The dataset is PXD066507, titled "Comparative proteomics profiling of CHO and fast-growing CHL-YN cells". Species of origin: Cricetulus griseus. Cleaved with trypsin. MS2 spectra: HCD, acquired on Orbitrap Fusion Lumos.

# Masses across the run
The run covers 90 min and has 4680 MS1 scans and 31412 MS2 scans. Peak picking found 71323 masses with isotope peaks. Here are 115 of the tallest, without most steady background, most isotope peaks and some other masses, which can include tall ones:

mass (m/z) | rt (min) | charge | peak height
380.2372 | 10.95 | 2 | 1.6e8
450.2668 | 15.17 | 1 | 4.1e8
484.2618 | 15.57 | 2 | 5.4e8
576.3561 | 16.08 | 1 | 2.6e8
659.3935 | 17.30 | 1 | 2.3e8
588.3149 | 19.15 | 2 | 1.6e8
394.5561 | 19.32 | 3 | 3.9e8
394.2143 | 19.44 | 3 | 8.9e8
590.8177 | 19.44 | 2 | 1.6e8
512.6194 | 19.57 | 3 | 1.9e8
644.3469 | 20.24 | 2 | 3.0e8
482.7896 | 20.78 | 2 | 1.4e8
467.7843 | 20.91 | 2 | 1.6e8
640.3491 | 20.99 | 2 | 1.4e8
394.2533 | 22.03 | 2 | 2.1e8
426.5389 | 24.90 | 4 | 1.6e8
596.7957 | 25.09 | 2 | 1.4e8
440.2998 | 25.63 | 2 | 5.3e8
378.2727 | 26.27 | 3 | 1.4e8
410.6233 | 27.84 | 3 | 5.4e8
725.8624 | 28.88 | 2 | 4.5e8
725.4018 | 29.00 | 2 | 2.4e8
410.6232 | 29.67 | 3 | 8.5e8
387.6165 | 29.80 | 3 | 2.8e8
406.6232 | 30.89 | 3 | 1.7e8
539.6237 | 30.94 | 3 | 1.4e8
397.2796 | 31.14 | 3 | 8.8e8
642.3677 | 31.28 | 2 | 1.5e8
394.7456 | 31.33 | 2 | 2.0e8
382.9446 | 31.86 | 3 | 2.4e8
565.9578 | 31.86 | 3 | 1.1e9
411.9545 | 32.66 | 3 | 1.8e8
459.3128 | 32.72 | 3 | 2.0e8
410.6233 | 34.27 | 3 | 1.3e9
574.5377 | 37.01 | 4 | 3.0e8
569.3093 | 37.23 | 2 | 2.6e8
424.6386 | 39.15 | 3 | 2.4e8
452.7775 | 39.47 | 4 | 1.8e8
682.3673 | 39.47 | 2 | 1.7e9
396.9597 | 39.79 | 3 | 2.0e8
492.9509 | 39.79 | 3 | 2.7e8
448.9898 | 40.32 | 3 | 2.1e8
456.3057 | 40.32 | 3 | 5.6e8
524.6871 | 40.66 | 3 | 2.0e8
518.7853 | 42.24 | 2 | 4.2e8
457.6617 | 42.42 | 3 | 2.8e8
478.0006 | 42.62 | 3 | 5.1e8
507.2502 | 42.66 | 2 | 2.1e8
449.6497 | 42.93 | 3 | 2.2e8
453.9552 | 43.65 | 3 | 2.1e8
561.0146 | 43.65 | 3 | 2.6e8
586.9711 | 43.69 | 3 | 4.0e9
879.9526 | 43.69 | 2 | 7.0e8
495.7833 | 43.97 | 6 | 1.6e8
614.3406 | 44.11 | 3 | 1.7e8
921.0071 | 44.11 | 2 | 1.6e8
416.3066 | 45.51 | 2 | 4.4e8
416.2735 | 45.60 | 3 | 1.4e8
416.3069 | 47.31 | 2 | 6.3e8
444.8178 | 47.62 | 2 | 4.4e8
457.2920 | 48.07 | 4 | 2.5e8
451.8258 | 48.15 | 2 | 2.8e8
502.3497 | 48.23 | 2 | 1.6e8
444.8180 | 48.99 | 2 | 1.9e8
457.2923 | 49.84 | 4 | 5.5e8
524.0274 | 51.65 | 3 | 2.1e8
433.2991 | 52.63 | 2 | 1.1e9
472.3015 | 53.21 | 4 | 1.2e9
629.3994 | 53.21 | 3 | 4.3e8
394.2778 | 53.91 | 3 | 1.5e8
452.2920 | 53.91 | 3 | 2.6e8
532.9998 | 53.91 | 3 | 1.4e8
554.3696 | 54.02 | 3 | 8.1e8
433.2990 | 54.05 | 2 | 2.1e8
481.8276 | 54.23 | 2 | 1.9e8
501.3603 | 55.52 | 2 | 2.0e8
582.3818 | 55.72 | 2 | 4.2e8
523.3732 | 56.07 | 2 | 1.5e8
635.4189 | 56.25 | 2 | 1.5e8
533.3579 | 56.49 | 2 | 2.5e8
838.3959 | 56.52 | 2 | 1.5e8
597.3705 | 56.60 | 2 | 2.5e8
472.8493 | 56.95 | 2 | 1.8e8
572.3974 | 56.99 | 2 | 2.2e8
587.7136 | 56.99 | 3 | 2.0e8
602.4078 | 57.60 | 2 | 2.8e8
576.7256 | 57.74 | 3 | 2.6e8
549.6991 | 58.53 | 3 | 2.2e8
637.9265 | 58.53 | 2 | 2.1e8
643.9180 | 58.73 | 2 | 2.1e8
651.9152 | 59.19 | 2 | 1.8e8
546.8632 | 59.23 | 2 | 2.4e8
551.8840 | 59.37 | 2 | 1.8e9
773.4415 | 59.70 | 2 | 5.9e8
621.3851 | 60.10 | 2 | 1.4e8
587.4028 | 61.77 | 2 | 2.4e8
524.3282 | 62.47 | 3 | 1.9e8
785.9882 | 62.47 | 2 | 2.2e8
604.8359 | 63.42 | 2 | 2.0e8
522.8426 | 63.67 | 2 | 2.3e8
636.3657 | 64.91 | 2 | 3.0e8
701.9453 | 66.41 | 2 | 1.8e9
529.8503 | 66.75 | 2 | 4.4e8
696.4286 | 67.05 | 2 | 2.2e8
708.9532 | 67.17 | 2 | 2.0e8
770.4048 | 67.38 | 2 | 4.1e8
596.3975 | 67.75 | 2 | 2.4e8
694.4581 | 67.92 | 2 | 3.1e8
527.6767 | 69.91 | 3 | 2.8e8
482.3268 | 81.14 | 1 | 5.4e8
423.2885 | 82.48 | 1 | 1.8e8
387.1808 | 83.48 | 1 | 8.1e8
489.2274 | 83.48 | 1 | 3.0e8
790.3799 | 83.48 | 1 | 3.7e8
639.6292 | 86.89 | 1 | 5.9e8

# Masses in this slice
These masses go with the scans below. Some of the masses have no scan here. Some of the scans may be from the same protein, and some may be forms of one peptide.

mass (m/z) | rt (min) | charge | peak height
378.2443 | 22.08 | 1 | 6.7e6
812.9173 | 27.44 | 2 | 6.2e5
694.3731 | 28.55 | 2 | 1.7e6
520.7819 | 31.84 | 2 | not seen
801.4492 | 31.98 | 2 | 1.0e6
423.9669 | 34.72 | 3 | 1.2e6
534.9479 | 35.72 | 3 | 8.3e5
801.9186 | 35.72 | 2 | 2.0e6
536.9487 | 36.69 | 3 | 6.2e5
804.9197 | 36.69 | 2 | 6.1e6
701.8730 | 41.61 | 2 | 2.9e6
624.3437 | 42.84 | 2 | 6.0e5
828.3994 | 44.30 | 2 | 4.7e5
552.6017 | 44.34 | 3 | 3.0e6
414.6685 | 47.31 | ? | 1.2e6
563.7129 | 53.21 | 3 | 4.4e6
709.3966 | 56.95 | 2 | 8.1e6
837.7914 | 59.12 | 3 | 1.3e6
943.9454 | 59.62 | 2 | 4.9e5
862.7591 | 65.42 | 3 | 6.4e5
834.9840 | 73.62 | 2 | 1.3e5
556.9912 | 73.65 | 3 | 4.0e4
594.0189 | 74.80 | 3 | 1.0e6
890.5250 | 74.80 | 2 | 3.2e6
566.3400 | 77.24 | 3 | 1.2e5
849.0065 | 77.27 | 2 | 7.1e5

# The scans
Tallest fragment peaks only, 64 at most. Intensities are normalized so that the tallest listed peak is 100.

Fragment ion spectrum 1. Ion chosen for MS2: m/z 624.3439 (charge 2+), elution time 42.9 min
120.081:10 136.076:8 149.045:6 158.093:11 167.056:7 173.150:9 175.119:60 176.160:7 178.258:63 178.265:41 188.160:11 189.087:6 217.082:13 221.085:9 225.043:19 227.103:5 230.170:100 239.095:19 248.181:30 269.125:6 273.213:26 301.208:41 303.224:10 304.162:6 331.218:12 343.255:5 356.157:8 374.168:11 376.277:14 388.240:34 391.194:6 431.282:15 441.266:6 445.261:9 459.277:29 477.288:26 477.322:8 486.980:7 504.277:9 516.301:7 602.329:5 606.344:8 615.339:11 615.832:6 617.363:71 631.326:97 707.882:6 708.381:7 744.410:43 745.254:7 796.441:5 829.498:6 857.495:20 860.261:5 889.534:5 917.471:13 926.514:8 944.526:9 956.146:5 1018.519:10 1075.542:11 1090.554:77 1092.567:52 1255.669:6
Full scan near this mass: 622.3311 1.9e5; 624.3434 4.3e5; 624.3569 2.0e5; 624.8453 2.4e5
Ion assignments:
  175.12 y1
  304.16 y2
  391.19 y3
  504.28 y4
  617.36 y5
  917.47 y8
  331.22 b1
  445.26 b2
  516.30 b3
  631.33 b4
  744.41 b5
  857.50 b6
  944.53 b7
  158.09 y1-NH3
  374.17 y3-NH3
  926.51 b7-H2O
  303.22 a1
  829.50 a6
  615.34 prec-H2O²⁺
  615.83 prec-NH3²⁺
  230.17 whole tag
Matches:
1. [+229.1629]-TNADLLSER (almost certain)

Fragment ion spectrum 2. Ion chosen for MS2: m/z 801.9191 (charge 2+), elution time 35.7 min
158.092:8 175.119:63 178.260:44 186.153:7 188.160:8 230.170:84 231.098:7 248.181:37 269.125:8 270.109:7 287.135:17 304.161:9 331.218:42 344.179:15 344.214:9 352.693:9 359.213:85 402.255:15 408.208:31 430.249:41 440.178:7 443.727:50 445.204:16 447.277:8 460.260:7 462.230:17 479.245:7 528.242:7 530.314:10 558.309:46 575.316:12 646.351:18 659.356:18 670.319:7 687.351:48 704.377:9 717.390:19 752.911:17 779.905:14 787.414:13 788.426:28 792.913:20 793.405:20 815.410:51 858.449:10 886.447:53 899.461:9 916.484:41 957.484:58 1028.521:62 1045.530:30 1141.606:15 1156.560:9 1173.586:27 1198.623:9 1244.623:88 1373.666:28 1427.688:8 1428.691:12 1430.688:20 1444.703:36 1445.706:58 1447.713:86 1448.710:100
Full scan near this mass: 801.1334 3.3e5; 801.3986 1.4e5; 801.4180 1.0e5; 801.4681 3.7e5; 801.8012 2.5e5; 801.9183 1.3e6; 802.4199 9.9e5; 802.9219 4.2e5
Ion assignments:
  175.12 y1
  304.16 y2
  462.23 y4
  575.32 y5
  646.35 y6
  717.39 y7
  788.43 y8
  916.48 y9
  1045.53 y10
  1173.59 y11
  1244.62 y12
  359.21 b1
  430.25 b2
  558.31 b3
  687.35 b4
  815.41 b5
  886.45 b6
  957.48 b7
  1028.52 b8
  1141.61 b9
  1198.62 b10
  158.09 y1-NH3
  287.14 y2-NH3
  445.20 y4-NH3
  899.46 y9-NH3
  1156.56 y11-NH3
  670.32 b4-NH3
  331.22 a1
  402.26 a2
  530.31 a3
  659.36 a4
  787.41 a5
  858.45 a6
  792.91 prec-H2O²⁺
  793.41 prec-NH3²⁺
  231.10 int TE
  230.17 whole tag
Matches:
1. [+229.1629]-EAQEQAAALGTER (almost certain)

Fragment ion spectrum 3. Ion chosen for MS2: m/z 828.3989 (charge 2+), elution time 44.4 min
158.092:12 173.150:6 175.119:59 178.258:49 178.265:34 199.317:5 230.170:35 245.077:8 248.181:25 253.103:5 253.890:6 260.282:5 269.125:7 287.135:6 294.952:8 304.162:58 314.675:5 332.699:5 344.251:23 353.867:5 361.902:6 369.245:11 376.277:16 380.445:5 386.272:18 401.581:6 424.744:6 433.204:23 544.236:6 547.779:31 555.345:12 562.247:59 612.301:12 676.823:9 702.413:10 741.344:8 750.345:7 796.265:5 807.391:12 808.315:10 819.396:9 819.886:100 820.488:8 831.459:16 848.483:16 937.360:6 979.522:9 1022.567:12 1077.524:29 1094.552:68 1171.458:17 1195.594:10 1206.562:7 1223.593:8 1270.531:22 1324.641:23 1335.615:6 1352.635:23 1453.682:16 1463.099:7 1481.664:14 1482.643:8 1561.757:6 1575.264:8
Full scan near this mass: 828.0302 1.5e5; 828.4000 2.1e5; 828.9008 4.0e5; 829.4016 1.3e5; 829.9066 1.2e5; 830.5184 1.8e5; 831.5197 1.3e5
Ion assignments:
  175.12 y1
  304.16 y2
  433.20 y3
  562.25 y4
  808.32 y6
  937.36 y7
  1171.46 y9
  1270.53 y10
  386.27 b1
  848.48 b5
  424.74 b5²⁺
  979.52 b6
  1094.55 b7
  547.78 b7²⁺
  1223.59 b8
  612.30 b8²⁺
  1352.64 b9
  676.82 b9²⁺
  741.34 b10²⁺
  158.09 y1-NH3
  287.14 y2-NH3
  544.24 y4-H2O
  555.35 b3-NH3
  702.41 b4-NH3
  831.46 b5-NH3
  1077.52 b7-NH3
  1206.56 b8-NH3
  1335.62 b9-NH3
  820.49 a5
  1195.59 a8
  1324.64 a9
  819.40 prec-H2O²⁺
  819.89 prec-NH3²⁺
  245.08 int DE
  230.17 whole tag
Matches:
1. [+229.1629]-RVSFEMDEEER (almost certain)

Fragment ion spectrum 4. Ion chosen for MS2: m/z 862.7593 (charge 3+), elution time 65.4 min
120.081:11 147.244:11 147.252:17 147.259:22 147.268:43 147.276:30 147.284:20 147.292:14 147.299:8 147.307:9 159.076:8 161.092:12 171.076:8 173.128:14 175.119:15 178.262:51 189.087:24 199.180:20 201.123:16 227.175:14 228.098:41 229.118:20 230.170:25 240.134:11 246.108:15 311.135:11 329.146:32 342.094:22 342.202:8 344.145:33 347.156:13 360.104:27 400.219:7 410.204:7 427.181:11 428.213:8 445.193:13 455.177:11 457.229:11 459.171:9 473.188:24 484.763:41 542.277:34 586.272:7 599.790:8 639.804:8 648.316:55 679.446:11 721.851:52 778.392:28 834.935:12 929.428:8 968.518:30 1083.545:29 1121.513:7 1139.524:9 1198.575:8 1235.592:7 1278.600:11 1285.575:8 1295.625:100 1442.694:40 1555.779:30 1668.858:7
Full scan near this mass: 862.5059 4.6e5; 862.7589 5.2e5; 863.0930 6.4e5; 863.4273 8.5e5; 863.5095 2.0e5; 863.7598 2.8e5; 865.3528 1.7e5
Ion assignments:
  175.12 y1
  679.45 y3
  968.52 y5
  484.76 y5²⁺
  1083.55 y6
  542.28 y6²⁺
  1198.58 y7
  599.79 y7²⁺
  1295.63 y8
  648.32 y8²⁺
  1442.69 y9
  721.85 y9²⁺
  1555.78 y10
  778.39 y10²⁺
  1668.86 y11
  834.94 y11²⁺
  189.09 b2
  246.11 b3
  347.16 b4
  1278.60 y8-NH3
  639.80 y8-NH3²⁺
  171.08 b2-H2O
  228.10 b3-H2O
  329.15 b4-H2O
  428.21 b5-H2O
  161.09 a2
  159.08 int GT
  173.13 int TV-CO
  199.18 int LI-CO
  201.12 int TV
  227.18 int LI
  229.12 int VE
  342.09 int EDD-H2O
  342.20 int DLI
  344.15 int VED
  360.10 int EDD
  445.19 int TVED
  457.23 int DDLI
  459.17 int VEDD
  473.19 int EDDL
  120.08 immonium F
  230.17 whole tag
Matches:
1. TSGTVEDDLIIFPDDC[+57.0215]EFK[+229.1629]R (almost certain)

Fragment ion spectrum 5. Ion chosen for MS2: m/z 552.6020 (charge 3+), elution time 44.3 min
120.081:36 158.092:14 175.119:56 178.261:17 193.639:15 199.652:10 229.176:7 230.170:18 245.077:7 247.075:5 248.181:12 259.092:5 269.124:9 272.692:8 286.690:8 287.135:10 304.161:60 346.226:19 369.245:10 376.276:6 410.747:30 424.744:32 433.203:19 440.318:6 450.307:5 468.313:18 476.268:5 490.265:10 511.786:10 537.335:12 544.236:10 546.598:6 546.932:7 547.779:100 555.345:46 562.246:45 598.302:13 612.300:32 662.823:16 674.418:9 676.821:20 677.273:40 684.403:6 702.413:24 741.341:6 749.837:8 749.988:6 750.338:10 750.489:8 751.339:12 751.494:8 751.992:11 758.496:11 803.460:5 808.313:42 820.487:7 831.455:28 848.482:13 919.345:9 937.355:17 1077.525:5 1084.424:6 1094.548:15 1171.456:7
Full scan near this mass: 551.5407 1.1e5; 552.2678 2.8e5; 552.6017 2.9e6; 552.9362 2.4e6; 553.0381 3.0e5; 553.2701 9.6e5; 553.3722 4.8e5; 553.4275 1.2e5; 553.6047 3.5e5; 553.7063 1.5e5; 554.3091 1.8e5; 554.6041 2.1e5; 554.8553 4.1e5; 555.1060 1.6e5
The same neutral mass as scan 3, at another charge and at about the same time. Shared peaks include scan 3's b10²⁺, y1, y2, y3, y4, y6, y7 and y9.
Ion assignments:
  175.12 y1
  304.16 y2
  433.20 y3
  562.25 y4
  677.27 y5
  808.31 y6
  937.36 y7
  1084.42 y8
  1171.46 y9
  193.64 b1²⁺
  286.69 b3²⁺
  848.48 b5
  424.74 b5²⁺
  490.27 b6²⁺
  1094.55 b7
  547.78 b7²⁺
  612.30 b8²⁺
  676.82 b9²⁺
  741.34 b10²⁺
  158.09 y1-NH3
  287.14 y2-NH3
  544.24 y4-H2O
  919.35 y7-H2O
  468.31 b2-NH3
  555.35 b3-NH3
  702.41 b4-NH3
  831.46 b5-NH3
  1077.53 b7-NH3
  820.49 a5
  546.60 prec-H2O³⁺
  245.08 int DE
  247.08 int MD
  259.09 int EE
  120.08 immonium F
  230.17 whole tag
  546.93 prec-H2O³⁺ iso1
Matches:
1. [+229.1629]-RVSFEMDEEER (almost certain)

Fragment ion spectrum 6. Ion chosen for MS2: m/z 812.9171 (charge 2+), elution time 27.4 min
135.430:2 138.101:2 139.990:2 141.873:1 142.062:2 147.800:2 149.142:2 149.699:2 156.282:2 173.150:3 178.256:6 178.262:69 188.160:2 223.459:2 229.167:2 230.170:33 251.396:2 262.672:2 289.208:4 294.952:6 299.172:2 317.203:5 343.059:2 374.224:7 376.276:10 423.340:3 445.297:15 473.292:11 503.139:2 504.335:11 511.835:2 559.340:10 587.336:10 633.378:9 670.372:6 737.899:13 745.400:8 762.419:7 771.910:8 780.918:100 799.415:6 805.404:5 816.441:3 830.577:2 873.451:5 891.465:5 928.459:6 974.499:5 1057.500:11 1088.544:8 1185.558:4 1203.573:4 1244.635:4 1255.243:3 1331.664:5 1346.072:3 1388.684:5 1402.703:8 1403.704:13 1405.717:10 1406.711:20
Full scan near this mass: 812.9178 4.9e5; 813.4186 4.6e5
Ion assignments:
  376.28 y1
  504.34 y2
  633.38 y3
  762.42 y4
  891.47 y5
  317.20 b1
  374.22 b2
  473.29 b3
  587.34 b4
  745.40 y4-NH3
  873.45 y5-H2O
  974.50 y6-CH4SO
  1088.54 y7-CH4SO
  1244.64 y9-CH4SO
  670.37 b5-CH4SO
  799.42 b6-CH4SO
  928.46 b7-CH4SO
  1057.50 b8-CH4SO
  1185.56 b9-CH4SO
  289.21 a1
  445.30 a3
  559.34 a4
  780.92 prec-CH4SO²⁺
  230.17 whole tag
Matches:
1. [+229.1629]-SGVNM[+15.9949]EEEQK[+229.1629] (almost certain)

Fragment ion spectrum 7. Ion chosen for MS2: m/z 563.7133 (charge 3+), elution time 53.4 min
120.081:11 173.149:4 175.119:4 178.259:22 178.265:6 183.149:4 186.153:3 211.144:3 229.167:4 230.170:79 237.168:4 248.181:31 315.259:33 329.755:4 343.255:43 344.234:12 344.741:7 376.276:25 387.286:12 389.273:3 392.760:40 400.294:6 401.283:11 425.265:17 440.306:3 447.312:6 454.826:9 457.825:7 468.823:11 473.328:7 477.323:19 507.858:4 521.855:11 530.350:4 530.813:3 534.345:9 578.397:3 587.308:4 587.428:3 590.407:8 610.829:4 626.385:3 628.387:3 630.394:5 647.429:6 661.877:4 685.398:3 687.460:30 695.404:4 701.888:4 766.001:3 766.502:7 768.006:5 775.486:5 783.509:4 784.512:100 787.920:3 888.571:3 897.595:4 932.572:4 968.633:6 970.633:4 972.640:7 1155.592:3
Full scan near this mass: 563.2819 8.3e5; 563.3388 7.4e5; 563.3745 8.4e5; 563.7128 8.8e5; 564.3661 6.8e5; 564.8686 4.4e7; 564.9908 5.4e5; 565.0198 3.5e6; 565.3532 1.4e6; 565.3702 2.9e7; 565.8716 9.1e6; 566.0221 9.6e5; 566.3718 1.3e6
Ion assignments:
  376.28 y1
  447.31 y2
  534.35 y3
  647.43 y4
  775.49 y5
  888.57 y6
  587.43 b1
  344.74 b2²⁺
  401.28 b3²⁺
  457.83 b4²⁺
  521.86 b5²⁺
  578.40 b6²⁺
  230.17 whole tag
Matches:
1. [+229.1629]-K[+229.1629]TIIQLSAK[+229.1629] (highly likely)

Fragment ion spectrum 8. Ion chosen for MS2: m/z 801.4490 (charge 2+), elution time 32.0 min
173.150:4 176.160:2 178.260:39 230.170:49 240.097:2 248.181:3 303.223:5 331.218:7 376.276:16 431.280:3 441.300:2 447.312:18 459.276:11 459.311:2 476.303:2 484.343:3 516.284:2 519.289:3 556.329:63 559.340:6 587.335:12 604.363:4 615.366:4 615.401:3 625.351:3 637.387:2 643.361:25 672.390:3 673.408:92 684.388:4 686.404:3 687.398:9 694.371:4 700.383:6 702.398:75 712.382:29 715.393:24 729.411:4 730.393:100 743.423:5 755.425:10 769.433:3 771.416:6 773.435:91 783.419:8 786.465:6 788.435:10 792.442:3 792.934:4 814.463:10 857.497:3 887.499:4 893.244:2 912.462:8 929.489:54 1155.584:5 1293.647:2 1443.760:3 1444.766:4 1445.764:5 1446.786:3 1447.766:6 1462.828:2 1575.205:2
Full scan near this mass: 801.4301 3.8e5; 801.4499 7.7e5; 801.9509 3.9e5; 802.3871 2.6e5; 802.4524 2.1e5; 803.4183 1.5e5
Ion assignments:
  376.28 y1
  447.31 y2
  673.41 y4
  788.44 y5
  887.50 y6
  331.22 b1
  459.28 b2
  587.34 b3
  715.39 b4
  814.46 b5
  929.49 b6
  1155.58 b8
  912.46 b6-NH3
  303.22 a1
  431.28 a2
  559.34 a3
  687.40 a4
  786.47 a5
  792.44 prec-H2O²⁺
  792.93 prec-NH3²⁺
  230.17 whole tag
Matches:
1. [+229.1629]-TQQQVDPEAK[+229.1629] (almost certain)

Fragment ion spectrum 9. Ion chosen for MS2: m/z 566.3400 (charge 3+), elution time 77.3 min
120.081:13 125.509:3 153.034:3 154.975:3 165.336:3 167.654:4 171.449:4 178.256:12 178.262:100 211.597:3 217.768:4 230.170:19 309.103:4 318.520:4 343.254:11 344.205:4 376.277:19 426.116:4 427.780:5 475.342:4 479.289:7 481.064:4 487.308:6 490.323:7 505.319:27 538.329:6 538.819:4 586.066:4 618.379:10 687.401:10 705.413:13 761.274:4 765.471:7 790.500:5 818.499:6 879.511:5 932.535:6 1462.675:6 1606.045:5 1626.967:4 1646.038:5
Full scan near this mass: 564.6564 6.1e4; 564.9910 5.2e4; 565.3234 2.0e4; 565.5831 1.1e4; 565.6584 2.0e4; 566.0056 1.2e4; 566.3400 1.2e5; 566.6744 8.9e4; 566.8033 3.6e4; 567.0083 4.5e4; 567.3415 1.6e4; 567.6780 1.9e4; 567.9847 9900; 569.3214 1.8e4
Ion assignments:
  376.28 y1
  505.32 y2
  765.47 y4
  879.51 y5
  343.25 b1
  490.32 b2
  618.38 b3
  705.41 b4
  818.50 b5
  932.54 b6
  487.31 y2-H2O
  687.40 b4-H2O
  790.50 a5
  120.08 immonium F
  230.17 whole tag
Matches:
1. [+229.1629]-LFQSLNFLEK[+229.1629] (almost certain)

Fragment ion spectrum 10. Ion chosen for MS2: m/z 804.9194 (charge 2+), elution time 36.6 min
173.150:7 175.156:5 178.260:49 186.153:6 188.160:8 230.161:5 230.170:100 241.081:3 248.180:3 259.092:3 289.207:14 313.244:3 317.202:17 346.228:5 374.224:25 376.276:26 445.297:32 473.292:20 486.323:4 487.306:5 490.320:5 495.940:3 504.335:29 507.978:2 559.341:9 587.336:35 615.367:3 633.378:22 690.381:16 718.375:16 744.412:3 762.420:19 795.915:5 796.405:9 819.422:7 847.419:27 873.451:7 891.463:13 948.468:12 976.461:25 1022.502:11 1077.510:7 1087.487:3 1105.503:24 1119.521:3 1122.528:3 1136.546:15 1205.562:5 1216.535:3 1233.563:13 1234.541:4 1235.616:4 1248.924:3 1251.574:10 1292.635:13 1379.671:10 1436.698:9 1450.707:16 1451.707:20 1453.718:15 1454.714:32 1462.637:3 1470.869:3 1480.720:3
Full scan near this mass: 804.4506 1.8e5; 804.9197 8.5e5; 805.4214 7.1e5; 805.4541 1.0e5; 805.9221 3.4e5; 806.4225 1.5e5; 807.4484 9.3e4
Relative to scan 6, the neutral mass is about 16.00 Da lighter. Recurring here: scan 6's b2, b3, b4, y1, y2, y3, y4 and y5.
Ion assignments:
  376.28 y1
  504.34 y2
  633.38 y3
  762.42 y4
  891.46 y5
  1022.50 y6
  1136.55 y7
  1235.62 y8
  1292.64 y9
  317.20 b1
  374.22 b2
  473.29 b3
  587.34 b4
  718.38 b5
  847.42 b6
  976.46 b7
  1105.50 b8
  1233.56 b9
  486.32 y2-H2O
  487.31 y2-NH3
  615.37 y3-H2O
  744.41 y4-H2O
  873.45 y5-H2O
  1119.52 y7-NH3
  1087.49 b8-H2O
  1216.54 b9-NH3
  289.21 a1
  346.23 a2
  445.30 a3
  559.34 a4
  690.38 a5
  819.42 a6
  948.47 a7
  1077.51 a8
  1205.56 a9
  795.92 prec-H2O²⁺
  796.41 prec-NH3²⁺
  241.08 int EE-H2O
  259.09 int EE
  230.17 whole tag
Matches:
1. [+229.1629]-SGVNMEEEQK[+229.1629] (almost certain)

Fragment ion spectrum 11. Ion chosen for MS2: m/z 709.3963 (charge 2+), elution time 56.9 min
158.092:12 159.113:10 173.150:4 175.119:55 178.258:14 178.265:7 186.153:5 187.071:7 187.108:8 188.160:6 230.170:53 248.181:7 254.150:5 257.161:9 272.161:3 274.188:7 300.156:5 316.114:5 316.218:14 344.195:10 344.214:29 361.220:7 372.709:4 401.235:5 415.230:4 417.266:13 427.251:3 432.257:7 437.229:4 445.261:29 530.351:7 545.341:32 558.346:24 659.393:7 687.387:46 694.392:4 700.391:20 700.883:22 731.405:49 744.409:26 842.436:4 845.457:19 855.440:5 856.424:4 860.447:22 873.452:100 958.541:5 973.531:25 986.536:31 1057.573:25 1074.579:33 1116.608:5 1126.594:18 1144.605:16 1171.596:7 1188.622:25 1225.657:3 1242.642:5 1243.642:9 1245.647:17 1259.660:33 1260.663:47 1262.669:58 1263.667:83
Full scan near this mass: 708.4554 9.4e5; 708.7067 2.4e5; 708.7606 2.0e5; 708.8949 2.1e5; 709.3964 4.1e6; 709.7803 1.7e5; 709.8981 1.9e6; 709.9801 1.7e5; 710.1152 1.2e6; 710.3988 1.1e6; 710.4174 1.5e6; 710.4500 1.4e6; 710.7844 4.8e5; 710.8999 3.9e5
Ion assignments:
  175.12 y1
  274.19 y2
  361.22 y3
  432.26 y4
  545.34 y5
  731.41 y7
  860.45 y8
  973.53 y9
  1074.58 y10
  344.21 b1
  445.26 b2
  558.35 b3
  687.39 b4
  744.41 b5
  873.45 b6
  986.54 b7
  1057.57 b8
  1144.61 b9
  158.09 y1-NH3
  257.16 y2-NH3
  344.20 y3-NH3
  415.23 y4-NH3
  842.44 y8-H2O
  427.25 b2-H2O
  855.44 b6-H2O
  856.42 b6-NH3
  1126.59 b9-H2O
  1225.66 b10-H2O
  316.22 a1
  417.27 a2
  530.35 a3
  659.39 a4
  845.46 a6
  958.54 a7
  1116.61 a9
  700.39 prec-H2O²⁺
  700.88 prec-NH3²⁺
  159.11 int SV-CO
  187.07 int EG
  187.11 int SV
  254.15 int LAS-H2O
  272.16 int LAS
  300.16 int LEG
  316.11 int EGE
  230.17 whole tag
Matches:
1. [+229.1629]-NTLEGELASVR (almost certain)

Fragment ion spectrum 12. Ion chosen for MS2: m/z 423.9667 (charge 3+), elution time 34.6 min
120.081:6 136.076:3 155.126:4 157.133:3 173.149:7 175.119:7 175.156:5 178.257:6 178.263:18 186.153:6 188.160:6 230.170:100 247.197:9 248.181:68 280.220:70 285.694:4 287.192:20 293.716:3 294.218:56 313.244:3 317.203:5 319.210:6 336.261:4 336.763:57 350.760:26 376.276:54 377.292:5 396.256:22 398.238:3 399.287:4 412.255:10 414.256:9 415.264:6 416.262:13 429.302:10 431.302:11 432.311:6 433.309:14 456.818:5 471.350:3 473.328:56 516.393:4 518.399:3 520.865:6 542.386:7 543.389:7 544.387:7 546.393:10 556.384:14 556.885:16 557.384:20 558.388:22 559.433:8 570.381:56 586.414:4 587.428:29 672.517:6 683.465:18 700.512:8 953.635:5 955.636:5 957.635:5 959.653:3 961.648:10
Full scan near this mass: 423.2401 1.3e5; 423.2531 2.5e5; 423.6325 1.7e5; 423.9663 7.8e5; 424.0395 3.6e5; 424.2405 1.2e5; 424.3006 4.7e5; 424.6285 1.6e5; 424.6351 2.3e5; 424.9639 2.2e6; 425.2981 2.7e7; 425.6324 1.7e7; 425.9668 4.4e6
Ion assignments:
  376.28 y1
  473.33 y2
  586.41 y3
  293.72 y3²⁺
  570.38 b3
  285.69 b3²⁺
  683.47 b4
  230.17 whole tag
  294.22 y3²⁺ iso1
Matches:
1. [+229.1629]-LRAILPK[+229.1629] picked at isotope +1 (about even)
2. [+229.1629]-LARLPLK[+229.1629] picked at isotope +1 (less likely)

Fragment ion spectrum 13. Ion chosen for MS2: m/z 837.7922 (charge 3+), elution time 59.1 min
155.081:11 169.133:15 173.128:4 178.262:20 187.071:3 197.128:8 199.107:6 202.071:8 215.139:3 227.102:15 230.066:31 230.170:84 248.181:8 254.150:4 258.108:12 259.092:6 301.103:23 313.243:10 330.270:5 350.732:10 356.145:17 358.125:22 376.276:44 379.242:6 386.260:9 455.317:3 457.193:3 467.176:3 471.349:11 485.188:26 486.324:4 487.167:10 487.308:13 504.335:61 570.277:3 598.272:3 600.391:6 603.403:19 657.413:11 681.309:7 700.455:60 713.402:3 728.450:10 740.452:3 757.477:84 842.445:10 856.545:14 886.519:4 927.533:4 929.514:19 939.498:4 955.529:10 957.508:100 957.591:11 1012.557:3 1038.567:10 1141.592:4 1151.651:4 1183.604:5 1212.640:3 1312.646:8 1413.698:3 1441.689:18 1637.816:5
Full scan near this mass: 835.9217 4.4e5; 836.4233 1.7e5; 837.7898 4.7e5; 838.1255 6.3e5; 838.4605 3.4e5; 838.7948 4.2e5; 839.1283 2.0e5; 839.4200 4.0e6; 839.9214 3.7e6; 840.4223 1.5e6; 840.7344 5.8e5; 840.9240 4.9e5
Ion assignments:
  376.28 y1
  504.34 y2
  603.40 y3
  700.46 y4
  350.73 y4²⁺
  757.48 y5
  379.24 y5²⁺
  856.55 y6
  957.59 y7
  957.51 b6
  1183.60 b8
  1312.65 b9
  1441.69 b10
  486.32 y2-H2O
  487.31 y2-NH3
  740.45 y5-NH3
  939.50 b6-H2O
  1637.82 b12-H2O
  929.51 a6
  1413.70 a10
  155.08 int GP
  169.13 int PV-CO
  187.07 int GE
  197.13 int PV
  199.11 int PE-CO
  215.14 int IT
  227.10 int PE
  254.15 int VGP
  258.11 int AGE
  259.09 int EE
  356.15 int PEE
  485.19 int PEEE
  598.27 int PEEEI
  230.17 whole tag
Matches:
1. [+229.1629]-EAGELK[+100.0160]PEEEITVGPVQK[+229.1629] (highly likely)

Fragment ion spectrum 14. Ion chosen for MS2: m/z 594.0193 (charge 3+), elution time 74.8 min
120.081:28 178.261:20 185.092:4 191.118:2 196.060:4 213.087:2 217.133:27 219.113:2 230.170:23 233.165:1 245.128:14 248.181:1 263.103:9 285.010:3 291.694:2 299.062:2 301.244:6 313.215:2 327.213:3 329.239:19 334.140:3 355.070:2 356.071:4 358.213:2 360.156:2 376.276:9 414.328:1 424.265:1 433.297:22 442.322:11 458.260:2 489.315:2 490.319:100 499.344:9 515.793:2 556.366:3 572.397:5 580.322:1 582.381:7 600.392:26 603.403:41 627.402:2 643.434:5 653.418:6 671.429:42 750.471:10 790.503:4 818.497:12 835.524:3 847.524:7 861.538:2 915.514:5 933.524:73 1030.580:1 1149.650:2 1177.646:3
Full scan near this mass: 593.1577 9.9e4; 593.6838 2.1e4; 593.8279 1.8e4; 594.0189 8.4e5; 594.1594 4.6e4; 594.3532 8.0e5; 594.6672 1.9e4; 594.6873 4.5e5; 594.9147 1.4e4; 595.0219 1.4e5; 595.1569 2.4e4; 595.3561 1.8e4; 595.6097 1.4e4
Ion assignments:
  376.28 y1
  433.30 y2
  490.32 y3
  603.40 y4
  750.47 y5
  847.52 y6
  424.27 y6²⁺
  329.24 b1
  442.32 b2
  499.34 b3
  600.39 b4
  671.43 b5
  818.50 b6
  933.52 b7
  1030.58 b8
  1177.65 b9
  582.38 b4-H2O
  653.42 b5-H2O
  915.51 b7-H2O
  301.24 a1
  414.33 a2
  572.40 a4
  643.43 a5
  790.50 a6
  1149.65 a9
  185.09 int DP-CO
  191.12 int AF-CO
  213.09 int DP
  217.13 int PF-CO
  219.11 int AF
  245.13 int PF
  263.10 int FD
  334.14 int AFD
  358.21 int PFL
  360.16 int FDP
  120.08 immonium F
  230.17 whole tag
Matches:
1. [+229.1629]-VLGTAFDPFLGGK[+229.1629] (almost certain)

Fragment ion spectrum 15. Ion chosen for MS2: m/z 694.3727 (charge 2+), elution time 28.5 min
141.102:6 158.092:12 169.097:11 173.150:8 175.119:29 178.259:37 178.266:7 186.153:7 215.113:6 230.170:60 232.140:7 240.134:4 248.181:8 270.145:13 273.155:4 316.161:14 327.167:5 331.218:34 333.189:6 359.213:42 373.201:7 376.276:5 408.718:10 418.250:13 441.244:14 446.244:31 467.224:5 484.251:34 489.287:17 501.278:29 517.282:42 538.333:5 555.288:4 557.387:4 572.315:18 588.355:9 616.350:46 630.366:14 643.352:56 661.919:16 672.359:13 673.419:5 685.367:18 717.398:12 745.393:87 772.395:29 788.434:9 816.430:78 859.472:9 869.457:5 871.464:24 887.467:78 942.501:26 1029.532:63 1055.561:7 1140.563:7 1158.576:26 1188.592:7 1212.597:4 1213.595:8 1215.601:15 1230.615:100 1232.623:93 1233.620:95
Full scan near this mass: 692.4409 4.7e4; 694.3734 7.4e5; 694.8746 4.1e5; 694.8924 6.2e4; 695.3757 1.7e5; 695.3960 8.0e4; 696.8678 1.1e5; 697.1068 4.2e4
Ion assignments:
  175.12 y1
  232.14 y2
  333.19 y3
  501.28 y5
  572.32 y6
  643.35 y7
  772.40 y8
  871.46 y9
  942.50 y10
  1029.53 y11
  359.21 b1
  446.24 b2
  517.28 b3
  616.35 b4
  745.39 b5
  816.43 b6
  887.47 b7
  1055.56 b9
  158.09 y1-NH3
  215.11 y2-NH3
  316.16 y3-NH3
  484.25 y5-NH3
  555.29 y6-NH3
  869.46 b7-H2O
  331.22 a1
  418.25 a2
  489.29 a3
  588.36 a4
  717.40 a5
  788.43 a6
  859.47 a7
  685.37 prec-H2O²⁺
  141.10 int AP-CO
  169.10 int AP
  240.13 int AAP
  270.15 int PAT
  327.17 int PATG
  230.17 whole tag
Matches:
1. [+229.1629]-ESAVEAAPATGR (almost certain)

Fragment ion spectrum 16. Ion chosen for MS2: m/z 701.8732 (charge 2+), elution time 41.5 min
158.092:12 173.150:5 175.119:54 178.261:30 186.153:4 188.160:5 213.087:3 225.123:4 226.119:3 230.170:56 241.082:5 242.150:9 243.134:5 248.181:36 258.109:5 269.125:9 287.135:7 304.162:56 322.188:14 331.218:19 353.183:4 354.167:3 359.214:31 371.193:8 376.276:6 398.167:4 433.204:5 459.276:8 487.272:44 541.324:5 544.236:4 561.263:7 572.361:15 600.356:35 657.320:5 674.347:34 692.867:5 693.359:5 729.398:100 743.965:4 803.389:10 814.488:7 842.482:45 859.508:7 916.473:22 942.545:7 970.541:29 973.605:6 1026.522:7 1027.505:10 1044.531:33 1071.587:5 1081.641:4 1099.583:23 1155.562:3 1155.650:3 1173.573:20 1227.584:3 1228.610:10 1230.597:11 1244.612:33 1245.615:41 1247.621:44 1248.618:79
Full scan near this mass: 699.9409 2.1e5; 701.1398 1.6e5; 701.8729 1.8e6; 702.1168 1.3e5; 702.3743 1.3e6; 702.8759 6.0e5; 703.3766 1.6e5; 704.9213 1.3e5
Ion assignments:
  175.12 y1
  304.16 y2
  433.20 y3
  561.26 y4
  674.35 y5
  803.39 y6
  916.47 y7
  1044.53 y8
  359.21 b1
  487.27 b2
  600.36 b3
  729.40 b4
  842.48 b5
  970.54 b6
  1099.58 b7
  158.09 y1-NH3
  287.14 y2-NH3
  544.24 y4-NH3
  657.32 y5-NH3
  1026.52 y8-H2O
  1027.51 y8-NH3
  331.22 a1
  459.28 a2
  572.36 a3
  814.49 a5
  942.55 a6
  1071.59 a7
  692.87 prec-H2O²⁺
  693.36 prec-NH3²⁺
  225.12 int LE-H2O
  242.15 int QL
  243.13 int LE
  258.11 int QE
  353.18 int QLE-H2O
  371.19 int QLE
  230.17 whole tag
Matches:
1. [+229.1629]-EQLELQEER (almost certain)

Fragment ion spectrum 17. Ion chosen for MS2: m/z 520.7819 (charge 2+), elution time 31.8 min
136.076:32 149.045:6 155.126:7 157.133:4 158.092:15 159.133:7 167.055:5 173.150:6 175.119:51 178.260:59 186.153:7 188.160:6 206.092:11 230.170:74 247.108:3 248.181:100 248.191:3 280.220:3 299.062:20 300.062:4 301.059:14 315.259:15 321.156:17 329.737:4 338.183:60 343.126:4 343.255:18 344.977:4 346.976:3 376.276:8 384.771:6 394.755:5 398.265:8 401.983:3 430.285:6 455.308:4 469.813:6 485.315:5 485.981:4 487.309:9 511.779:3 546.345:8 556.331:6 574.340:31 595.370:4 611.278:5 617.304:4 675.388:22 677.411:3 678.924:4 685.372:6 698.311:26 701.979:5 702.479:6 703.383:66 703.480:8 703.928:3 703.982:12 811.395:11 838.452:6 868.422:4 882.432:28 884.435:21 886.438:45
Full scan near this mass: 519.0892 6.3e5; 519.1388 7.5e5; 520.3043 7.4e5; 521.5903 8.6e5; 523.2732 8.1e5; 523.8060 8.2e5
Ion assignments:
  175.12 y1
  338.18 y2
  611.28 y5
  698.31 y6
  343.26 b1
  430.29 b2
  487.31 b3
  574.34 b4
  703.38 b5
  158.09 y1-NH3
  321.16 y2-NH3
  556.33 b4-H2O
  685.37 b5-H2O
  315.26 a1
  546.35 a4
  675.39 a5
  511.78 prec-H2O²⁺
  136.08 immonium Y
  230.17 whole tag
Matches:
1. [+229.1629]-ISGSEYR (highly likely)

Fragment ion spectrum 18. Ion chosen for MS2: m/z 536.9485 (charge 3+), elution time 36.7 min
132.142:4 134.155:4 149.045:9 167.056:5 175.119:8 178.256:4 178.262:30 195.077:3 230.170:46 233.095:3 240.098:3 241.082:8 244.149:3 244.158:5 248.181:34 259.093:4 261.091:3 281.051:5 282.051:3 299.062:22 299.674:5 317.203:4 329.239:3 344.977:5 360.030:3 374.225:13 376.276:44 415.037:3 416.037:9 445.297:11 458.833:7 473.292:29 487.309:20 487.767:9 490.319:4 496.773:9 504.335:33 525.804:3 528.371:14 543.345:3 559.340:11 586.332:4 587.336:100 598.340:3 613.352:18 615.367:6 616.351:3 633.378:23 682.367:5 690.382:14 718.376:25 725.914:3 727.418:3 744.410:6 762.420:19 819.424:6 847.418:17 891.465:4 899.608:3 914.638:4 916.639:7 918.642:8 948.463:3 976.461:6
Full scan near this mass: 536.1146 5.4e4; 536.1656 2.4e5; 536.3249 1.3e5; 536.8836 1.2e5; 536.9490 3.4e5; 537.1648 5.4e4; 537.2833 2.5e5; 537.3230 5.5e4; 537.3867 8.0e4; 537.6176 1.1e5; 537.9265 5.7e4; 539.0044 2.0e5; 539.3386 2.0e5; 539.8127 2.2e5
The same neutral mass as scan 10, in a different charge state and at about the same time. Recurring here: that scan's b5, b6, b7, y1, y2, y3, y4 and y5.
Ion assignments:
  376.28 y1
  504.34 y2
  633.38 y3
  762.42 y4
  891.47 y5
  317.20 b1
  374.23 b2
  473.29 b3
  587.34 b4
  718.38 b5
  847.42 b6
  976.46 b7
  487.31 y2-NH3
  244.16 y2-NH3²⁺
  615.37 y3-H2O
  616.35 y3-NH3
  744.41 y4-H2O
  445.30 a3
  559.34 a4
  690.38 a5
  819.42 a6
  948.46 a7
  233.10 int ME-CO
  241.08 int EE-H2O
  259.09 int EE
  261.09 int ME
  230.17 whole tag
Matches:
1. [+229.1629]-SGVNMEEEQK[+229.1629] (almost certain)

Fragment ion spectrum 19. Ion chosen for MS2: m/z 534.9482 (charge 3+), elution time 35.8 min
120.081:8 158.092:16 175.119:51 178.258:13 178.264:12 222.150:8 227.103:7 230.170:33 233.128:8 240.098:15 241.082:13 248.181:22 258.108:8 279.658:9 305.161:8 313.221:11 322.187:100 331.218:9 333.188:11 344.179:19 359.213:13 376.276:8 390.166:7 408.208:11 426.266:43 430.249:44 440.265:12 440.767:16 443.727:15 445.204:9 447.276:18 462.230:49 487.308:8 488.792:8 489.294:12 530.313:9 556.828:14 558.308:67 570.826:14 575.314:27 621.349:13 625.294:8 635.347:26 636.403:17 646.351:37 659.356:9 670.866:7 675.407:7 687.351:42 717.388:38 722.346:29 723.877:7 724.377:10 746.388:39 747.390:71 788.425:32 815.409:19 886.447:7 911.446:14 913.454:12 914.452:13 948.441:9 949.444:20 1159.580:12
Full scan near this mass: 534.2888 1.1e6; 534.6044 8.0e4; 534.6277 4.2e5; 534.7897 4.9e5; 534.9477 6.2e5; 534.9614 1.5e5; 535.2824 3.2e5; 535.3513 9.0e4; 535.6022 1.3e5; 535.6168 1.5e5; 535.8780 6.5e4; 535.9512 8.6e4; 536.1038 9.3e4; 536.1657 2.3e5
Same neutral mass as scan 2, in a different charge state and at about the same time. Shared peaks include scan 2's b5, b6, y1, y4, y5, y6, y7 and y8.
Ion assignments:
  175.12 y1
  462.23 y4
  575.31 y5
  646.35 y6
  717.39 y7
  788.43 y8
  359.21 b1
  430.25 b2
  558.31 b3
  687.35 b4
  815.41 b5
  886.45 b6
  158.09 y1-NH3
  445.20 y4-NH3
  331.22 a1
  530.31 a3
  659.36 a4
  230.17 whole tag
Matches:
1. [+229.1629]-EAQEQAAALGTER (almost certain)
Looks chimeric with: [+229.1629]-GRPLPEPYEASR/3 at m/z 534.29, with y3 333.19, y5 625.29, y6 722.35, y8 948.44

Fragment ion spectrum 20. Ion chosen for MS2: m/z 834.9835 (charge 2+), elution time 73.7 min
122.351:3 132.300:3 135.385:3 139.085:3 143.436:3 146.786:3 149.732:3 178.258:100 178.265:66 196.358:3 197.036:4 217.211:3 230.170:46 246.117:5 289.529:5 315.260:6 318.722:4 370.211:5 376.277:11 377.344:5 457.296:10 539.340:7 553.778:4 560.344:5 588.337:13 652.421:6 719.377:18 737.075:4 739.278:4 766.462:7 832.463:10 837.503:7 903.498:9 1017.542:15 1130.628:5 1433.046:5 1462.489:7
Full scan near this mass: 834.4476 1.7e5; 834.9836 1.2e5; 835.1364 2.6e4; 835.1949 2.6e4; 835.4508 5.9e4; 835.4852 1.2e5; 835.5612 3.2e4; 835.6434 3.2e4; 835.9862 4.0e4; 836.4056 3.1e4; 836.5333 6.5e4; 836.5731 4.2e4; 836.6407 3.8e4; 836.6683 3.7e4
Ion assignments:
  376.28 y1
  539.34 y2
  652.42 y3
  766.46 y4
  837.50 y5
  457.30 b2
  588.34 b3
  719.38 b4
  832.46 b5
  903.50 b6
  1017.54 b7
  1130.63 b8
  315.26 a1
  560.34 a3
  230.17 whole tag
Matches:
1. [+229.1629]-INMMLANLYK[+229.1629] (almost certain)

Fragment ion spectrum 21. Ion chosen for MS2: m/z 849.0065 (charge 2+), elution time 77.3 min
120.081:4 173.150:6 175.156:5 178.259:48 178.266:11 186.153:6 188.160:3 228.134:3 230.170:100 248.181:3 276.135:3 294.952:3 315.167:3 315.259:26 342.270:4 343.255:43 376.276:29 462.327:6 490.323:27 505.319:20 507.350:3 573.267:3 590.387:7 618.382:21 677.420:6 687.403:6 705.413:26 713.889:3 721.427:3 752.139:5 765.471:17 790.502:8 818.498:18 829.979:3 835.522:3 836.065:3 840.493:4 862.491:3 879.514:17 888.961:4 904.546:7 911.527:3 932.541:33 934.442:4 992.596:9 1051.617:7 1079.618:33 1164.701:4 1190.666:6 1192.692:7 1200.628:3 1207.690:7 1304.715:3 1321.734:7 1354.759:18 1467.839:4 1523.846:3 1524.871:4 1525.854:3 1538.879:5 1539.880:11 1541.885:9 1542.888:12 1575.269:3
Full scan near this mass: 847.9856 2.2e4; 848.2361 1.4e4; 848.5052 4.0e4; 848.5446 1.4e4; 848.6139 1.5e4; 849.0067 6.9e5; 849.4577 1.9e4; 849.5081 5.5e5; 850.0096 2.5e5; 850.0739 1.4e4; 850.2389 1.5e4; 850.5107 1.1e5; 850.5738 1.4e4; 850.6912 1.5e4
Same neutral mass as scan 9, in a different charge state and at about the same time. The peaks in common include scan 9's b3, b4, b5, b6, y1, y2, y4 and y5.
Ion assignments:
  376.28 y1
  505.32 y2
  765.47 y4
  879.51 y5
  992.60 y6
  1207.69 y8
  1354.76 y9
  343.26 b1
  490.32 b2
  618.38 b3
  705.41 b4
  818.50 b5
  932.54 b6
  1079.62 b7
  1192.69 b8
  1321.73 b9
  862.49 y5-NH3
  1190.67 y8-NH3
  687.40 b4-H2O
  1304.72 b9-NH3
  315.26 a1
  462.33 a2
  590.39 a3
  677.42 a4
  790.50 a5
  904.55 a6
  1051.62 a7
  1164.70 a8
  840.49 prec-NH3²⁺
  228.13 int LN
  276.14 int FQ
  315.17 int SLN
  120.08 immonium F
  230.17 whole tag
Matches:
1. [+229.1629]-LFQSLNFLEK[+229.1629] (almost certain)

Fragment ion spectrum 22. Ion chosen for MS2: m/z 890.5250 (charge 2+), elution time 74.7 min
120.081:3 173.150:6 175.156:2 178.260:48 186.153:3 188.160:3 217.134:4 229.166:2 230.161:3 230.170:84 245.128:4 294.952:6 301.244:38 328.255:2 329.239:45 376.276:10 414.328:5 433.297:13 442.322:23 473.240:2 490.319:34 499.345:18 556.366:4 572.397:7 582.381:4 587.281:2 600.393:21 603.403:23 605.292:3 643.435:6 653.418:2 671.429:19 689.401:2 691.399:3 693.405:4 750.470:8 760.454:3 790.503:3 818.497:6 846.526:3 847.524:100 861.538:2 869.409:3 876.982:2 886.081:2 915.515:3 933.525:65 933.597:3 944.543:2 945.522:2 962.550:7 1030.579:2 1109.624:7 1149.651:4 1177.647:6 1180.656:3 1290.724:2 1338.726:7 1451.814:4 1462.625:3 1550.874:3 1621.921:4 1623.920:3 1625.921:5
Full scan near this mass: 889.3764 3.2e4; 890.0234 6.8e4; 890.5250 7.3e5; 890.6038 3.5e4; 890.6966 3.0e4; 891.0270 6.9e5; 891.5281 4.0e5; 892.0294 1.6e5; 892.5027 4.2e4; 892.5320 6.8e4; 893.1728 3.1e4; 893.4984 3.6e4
Same neutral mass as scan 14, in a different charge state and at about the same time. The peaks in common include scan 14's b8, b9, y1, y2, y3, y4, y5 and y6.
Ion assignments:
  376.28 y1
  433.30 y2
  490.32 y3
  603.40 y4
  750.47 y5
  847.52 y6
  962.55 y7
  1109.62 y8
  1180.66 y9
  1338.73 y11
  1451.81 y12
  329.24 b1
  442.32 b2
  499.35 b3
  600.39 b4
  671.43 b5
  818.50 b6
  933.53 b7
  1030.58 b8
  1177.65 b9
  1290.72 b10
  944.54 y7-H2O
  945.52 y7-NH3
  582.38 b4-H2O
  653.42 b5-H2O
  915.52 b7-H2O
  301.24 a1
  414.33 a2
  572.40 a4
  643.44 a5
  790.50 a6
  1149.65 a9
  217.13 int PF-CO
  245.13 int PF
  473.24 int DPFL
  120.08 immonium F
  230.17 whole tag
Matches:
1. [+229.1629]-VLGTAFDPFLGGK[+229.1629] (almost certain)

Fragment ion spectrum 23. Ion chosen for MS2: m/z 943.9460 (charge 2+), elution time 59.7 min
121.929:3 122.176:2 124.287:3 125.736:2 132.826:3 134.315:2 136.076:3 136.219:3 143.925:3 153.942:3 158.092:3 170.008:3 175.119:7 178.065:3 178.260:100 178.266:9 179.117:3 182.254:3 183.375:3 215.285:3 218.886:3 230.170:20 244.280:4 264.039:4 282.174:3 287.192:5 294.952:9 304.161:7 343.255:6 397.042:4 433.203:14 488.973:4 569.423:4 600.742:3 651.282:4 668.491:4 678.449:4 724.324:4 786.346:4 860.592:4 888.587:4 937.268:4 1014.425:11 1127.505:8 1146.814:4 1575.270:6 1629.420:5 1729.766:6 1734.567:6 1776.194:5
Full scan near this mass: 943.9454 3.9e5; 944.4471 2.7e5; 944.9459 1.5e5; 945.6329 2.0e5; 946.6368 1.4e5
Ion assignments:
  175.12 y1
  304.16 y2
  433.20 y3
  651.28 b3
  1014.43 b6
  1127.51 b7
  158.09 y1-NH3
  136.08 immonium Y
  230.17 whole tag
Matches:
1. [+229.1629]-TC[+57.0215]C[+57.0215]YEALLVDEER (almost certain)

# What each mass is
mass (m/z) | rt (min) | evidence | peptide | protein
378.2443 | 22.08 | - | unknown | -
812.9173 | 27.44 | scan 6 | [+229.1629]-SGVNM[+15.9949]EEEQK[+229.1629] | Man2a1
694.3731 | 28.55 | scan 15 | [+229.1629]-ESAVEAAPATGR | Sema3b
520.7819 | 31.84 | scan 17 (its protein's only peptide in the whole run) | [+229.1629]-ISGSEYR | Ttk (rests on one peptide)
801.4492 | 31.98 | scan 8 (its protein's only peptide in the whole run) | [+229.1629]-TQQQVDPEAK[+229.1629] | Ppil2 (rests on one peptide)
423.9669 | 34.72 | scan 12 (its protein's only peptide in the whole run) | [+229.1629]-LRAILPK[+229.1629] picked at isotope +1 (only a guess) | Ligand dependent nuclear receptor corepressor (A0A8C2MT11), if the peptide is right (rests on one peptide)
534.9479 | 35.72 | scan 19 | [+229.1629]-EAQEQAAALGTER | Kinesin-like protein KIFC1 (Q60443)
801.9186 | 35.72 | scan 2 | [+229.1629]-EAQEQAAALGTER | Kinesin-like protein KIFC1 (Q60443)
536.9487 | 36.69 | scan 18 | [+229.1629]-SGVNMEEEQK[+229.1629] | Man2a1
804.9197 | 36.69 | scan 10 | [+229.1629]-SGVNMEEEQK[+229.1629] | Man2a1
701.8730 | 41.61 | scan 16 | [+229.1629]-EQLELQEER | Kinesin-like protein KIFC1 (Q60443)
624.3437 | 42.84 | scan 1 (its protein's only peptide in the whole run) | [+229.1629]-TNADLLSER | Cgnl1 (rests on one peptide)
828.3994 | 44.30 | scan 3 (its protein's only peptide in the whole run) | [+229.1629]-RVSFEMDEEER | Chchd6 (rests on one peptide)
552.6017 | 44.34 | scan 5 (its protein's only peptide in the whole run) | [+229.1629]-RVSFEMDEEER | Chchd6 (rests on one peptide)
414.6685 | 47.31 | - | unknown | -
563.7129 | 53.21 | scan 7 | [+229.1629]-K[+229.1629]TIIQLSAK[+229.1629] | Man2a1
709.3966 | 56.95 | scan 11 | [+229.1629]-NTLEGELASVR | Kinesin-like protein KIFC1 (Q60443)
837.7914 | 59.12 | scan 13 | [+229.1629]-EAGELK[+100.0160]PEEEITVGPVQK[+229.1629] | Copb1
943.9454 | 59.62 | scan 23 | [+229.1629]-TC[+57.0215]C[+57.0215]YEALLVDEER | Sema3b
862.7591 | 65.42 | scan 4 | TSGTVEDDLIIFPDDC[+57.0215]EFK[+229.1629]R | Adrm1
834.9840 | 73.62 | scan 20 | [+229.1629]-INMMLANLYK[+229.1629] | Anaphase-promoting complex subunit 7 (A0A061I5E3)
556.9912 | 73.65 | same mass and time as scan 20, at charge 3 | [+229.1629]-INMMLANLYK[+229.1629] | Anaphase-promoting complex subunit 7 (A0A061I5E3)
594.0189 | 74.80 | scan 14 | [+229.1629]-VLGTAFDPFLGGK[+229.1629] | HSPH1
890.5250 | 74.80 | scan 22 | [+229.1629]-VLGTAFDPFLGGK[+229.1629] | HSPH1
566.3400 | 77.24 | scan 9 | [+229.1629]-LFQSLNFLEK[+229.1629] | Man2a1
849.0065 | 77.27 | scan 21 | [+229.1629]-LFQSLNFLEK[+229.1629] | Man2a1

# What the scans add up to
- Scans 2, 11, 16 and 19: 3 peptides of Kinesin-like protein KIFC1 (Q60443). These scans cover residues 123-146 and 183-191 of its 622 residues.
- Scans 6, 7, 9, 10, 18 and 21: 3 peptides of Alpha-mannosidase (Man2a1, A0A8C2LPL6). These scans cover residues 587-596, 637-645 and 988-997 of its 1147 residues.
- Scans 15 and 23: 2 peptides of Semaphorin-3B (Sema3b, G3H8C9). These scans cover residues 52-64 and 248-259 of its 749 residues.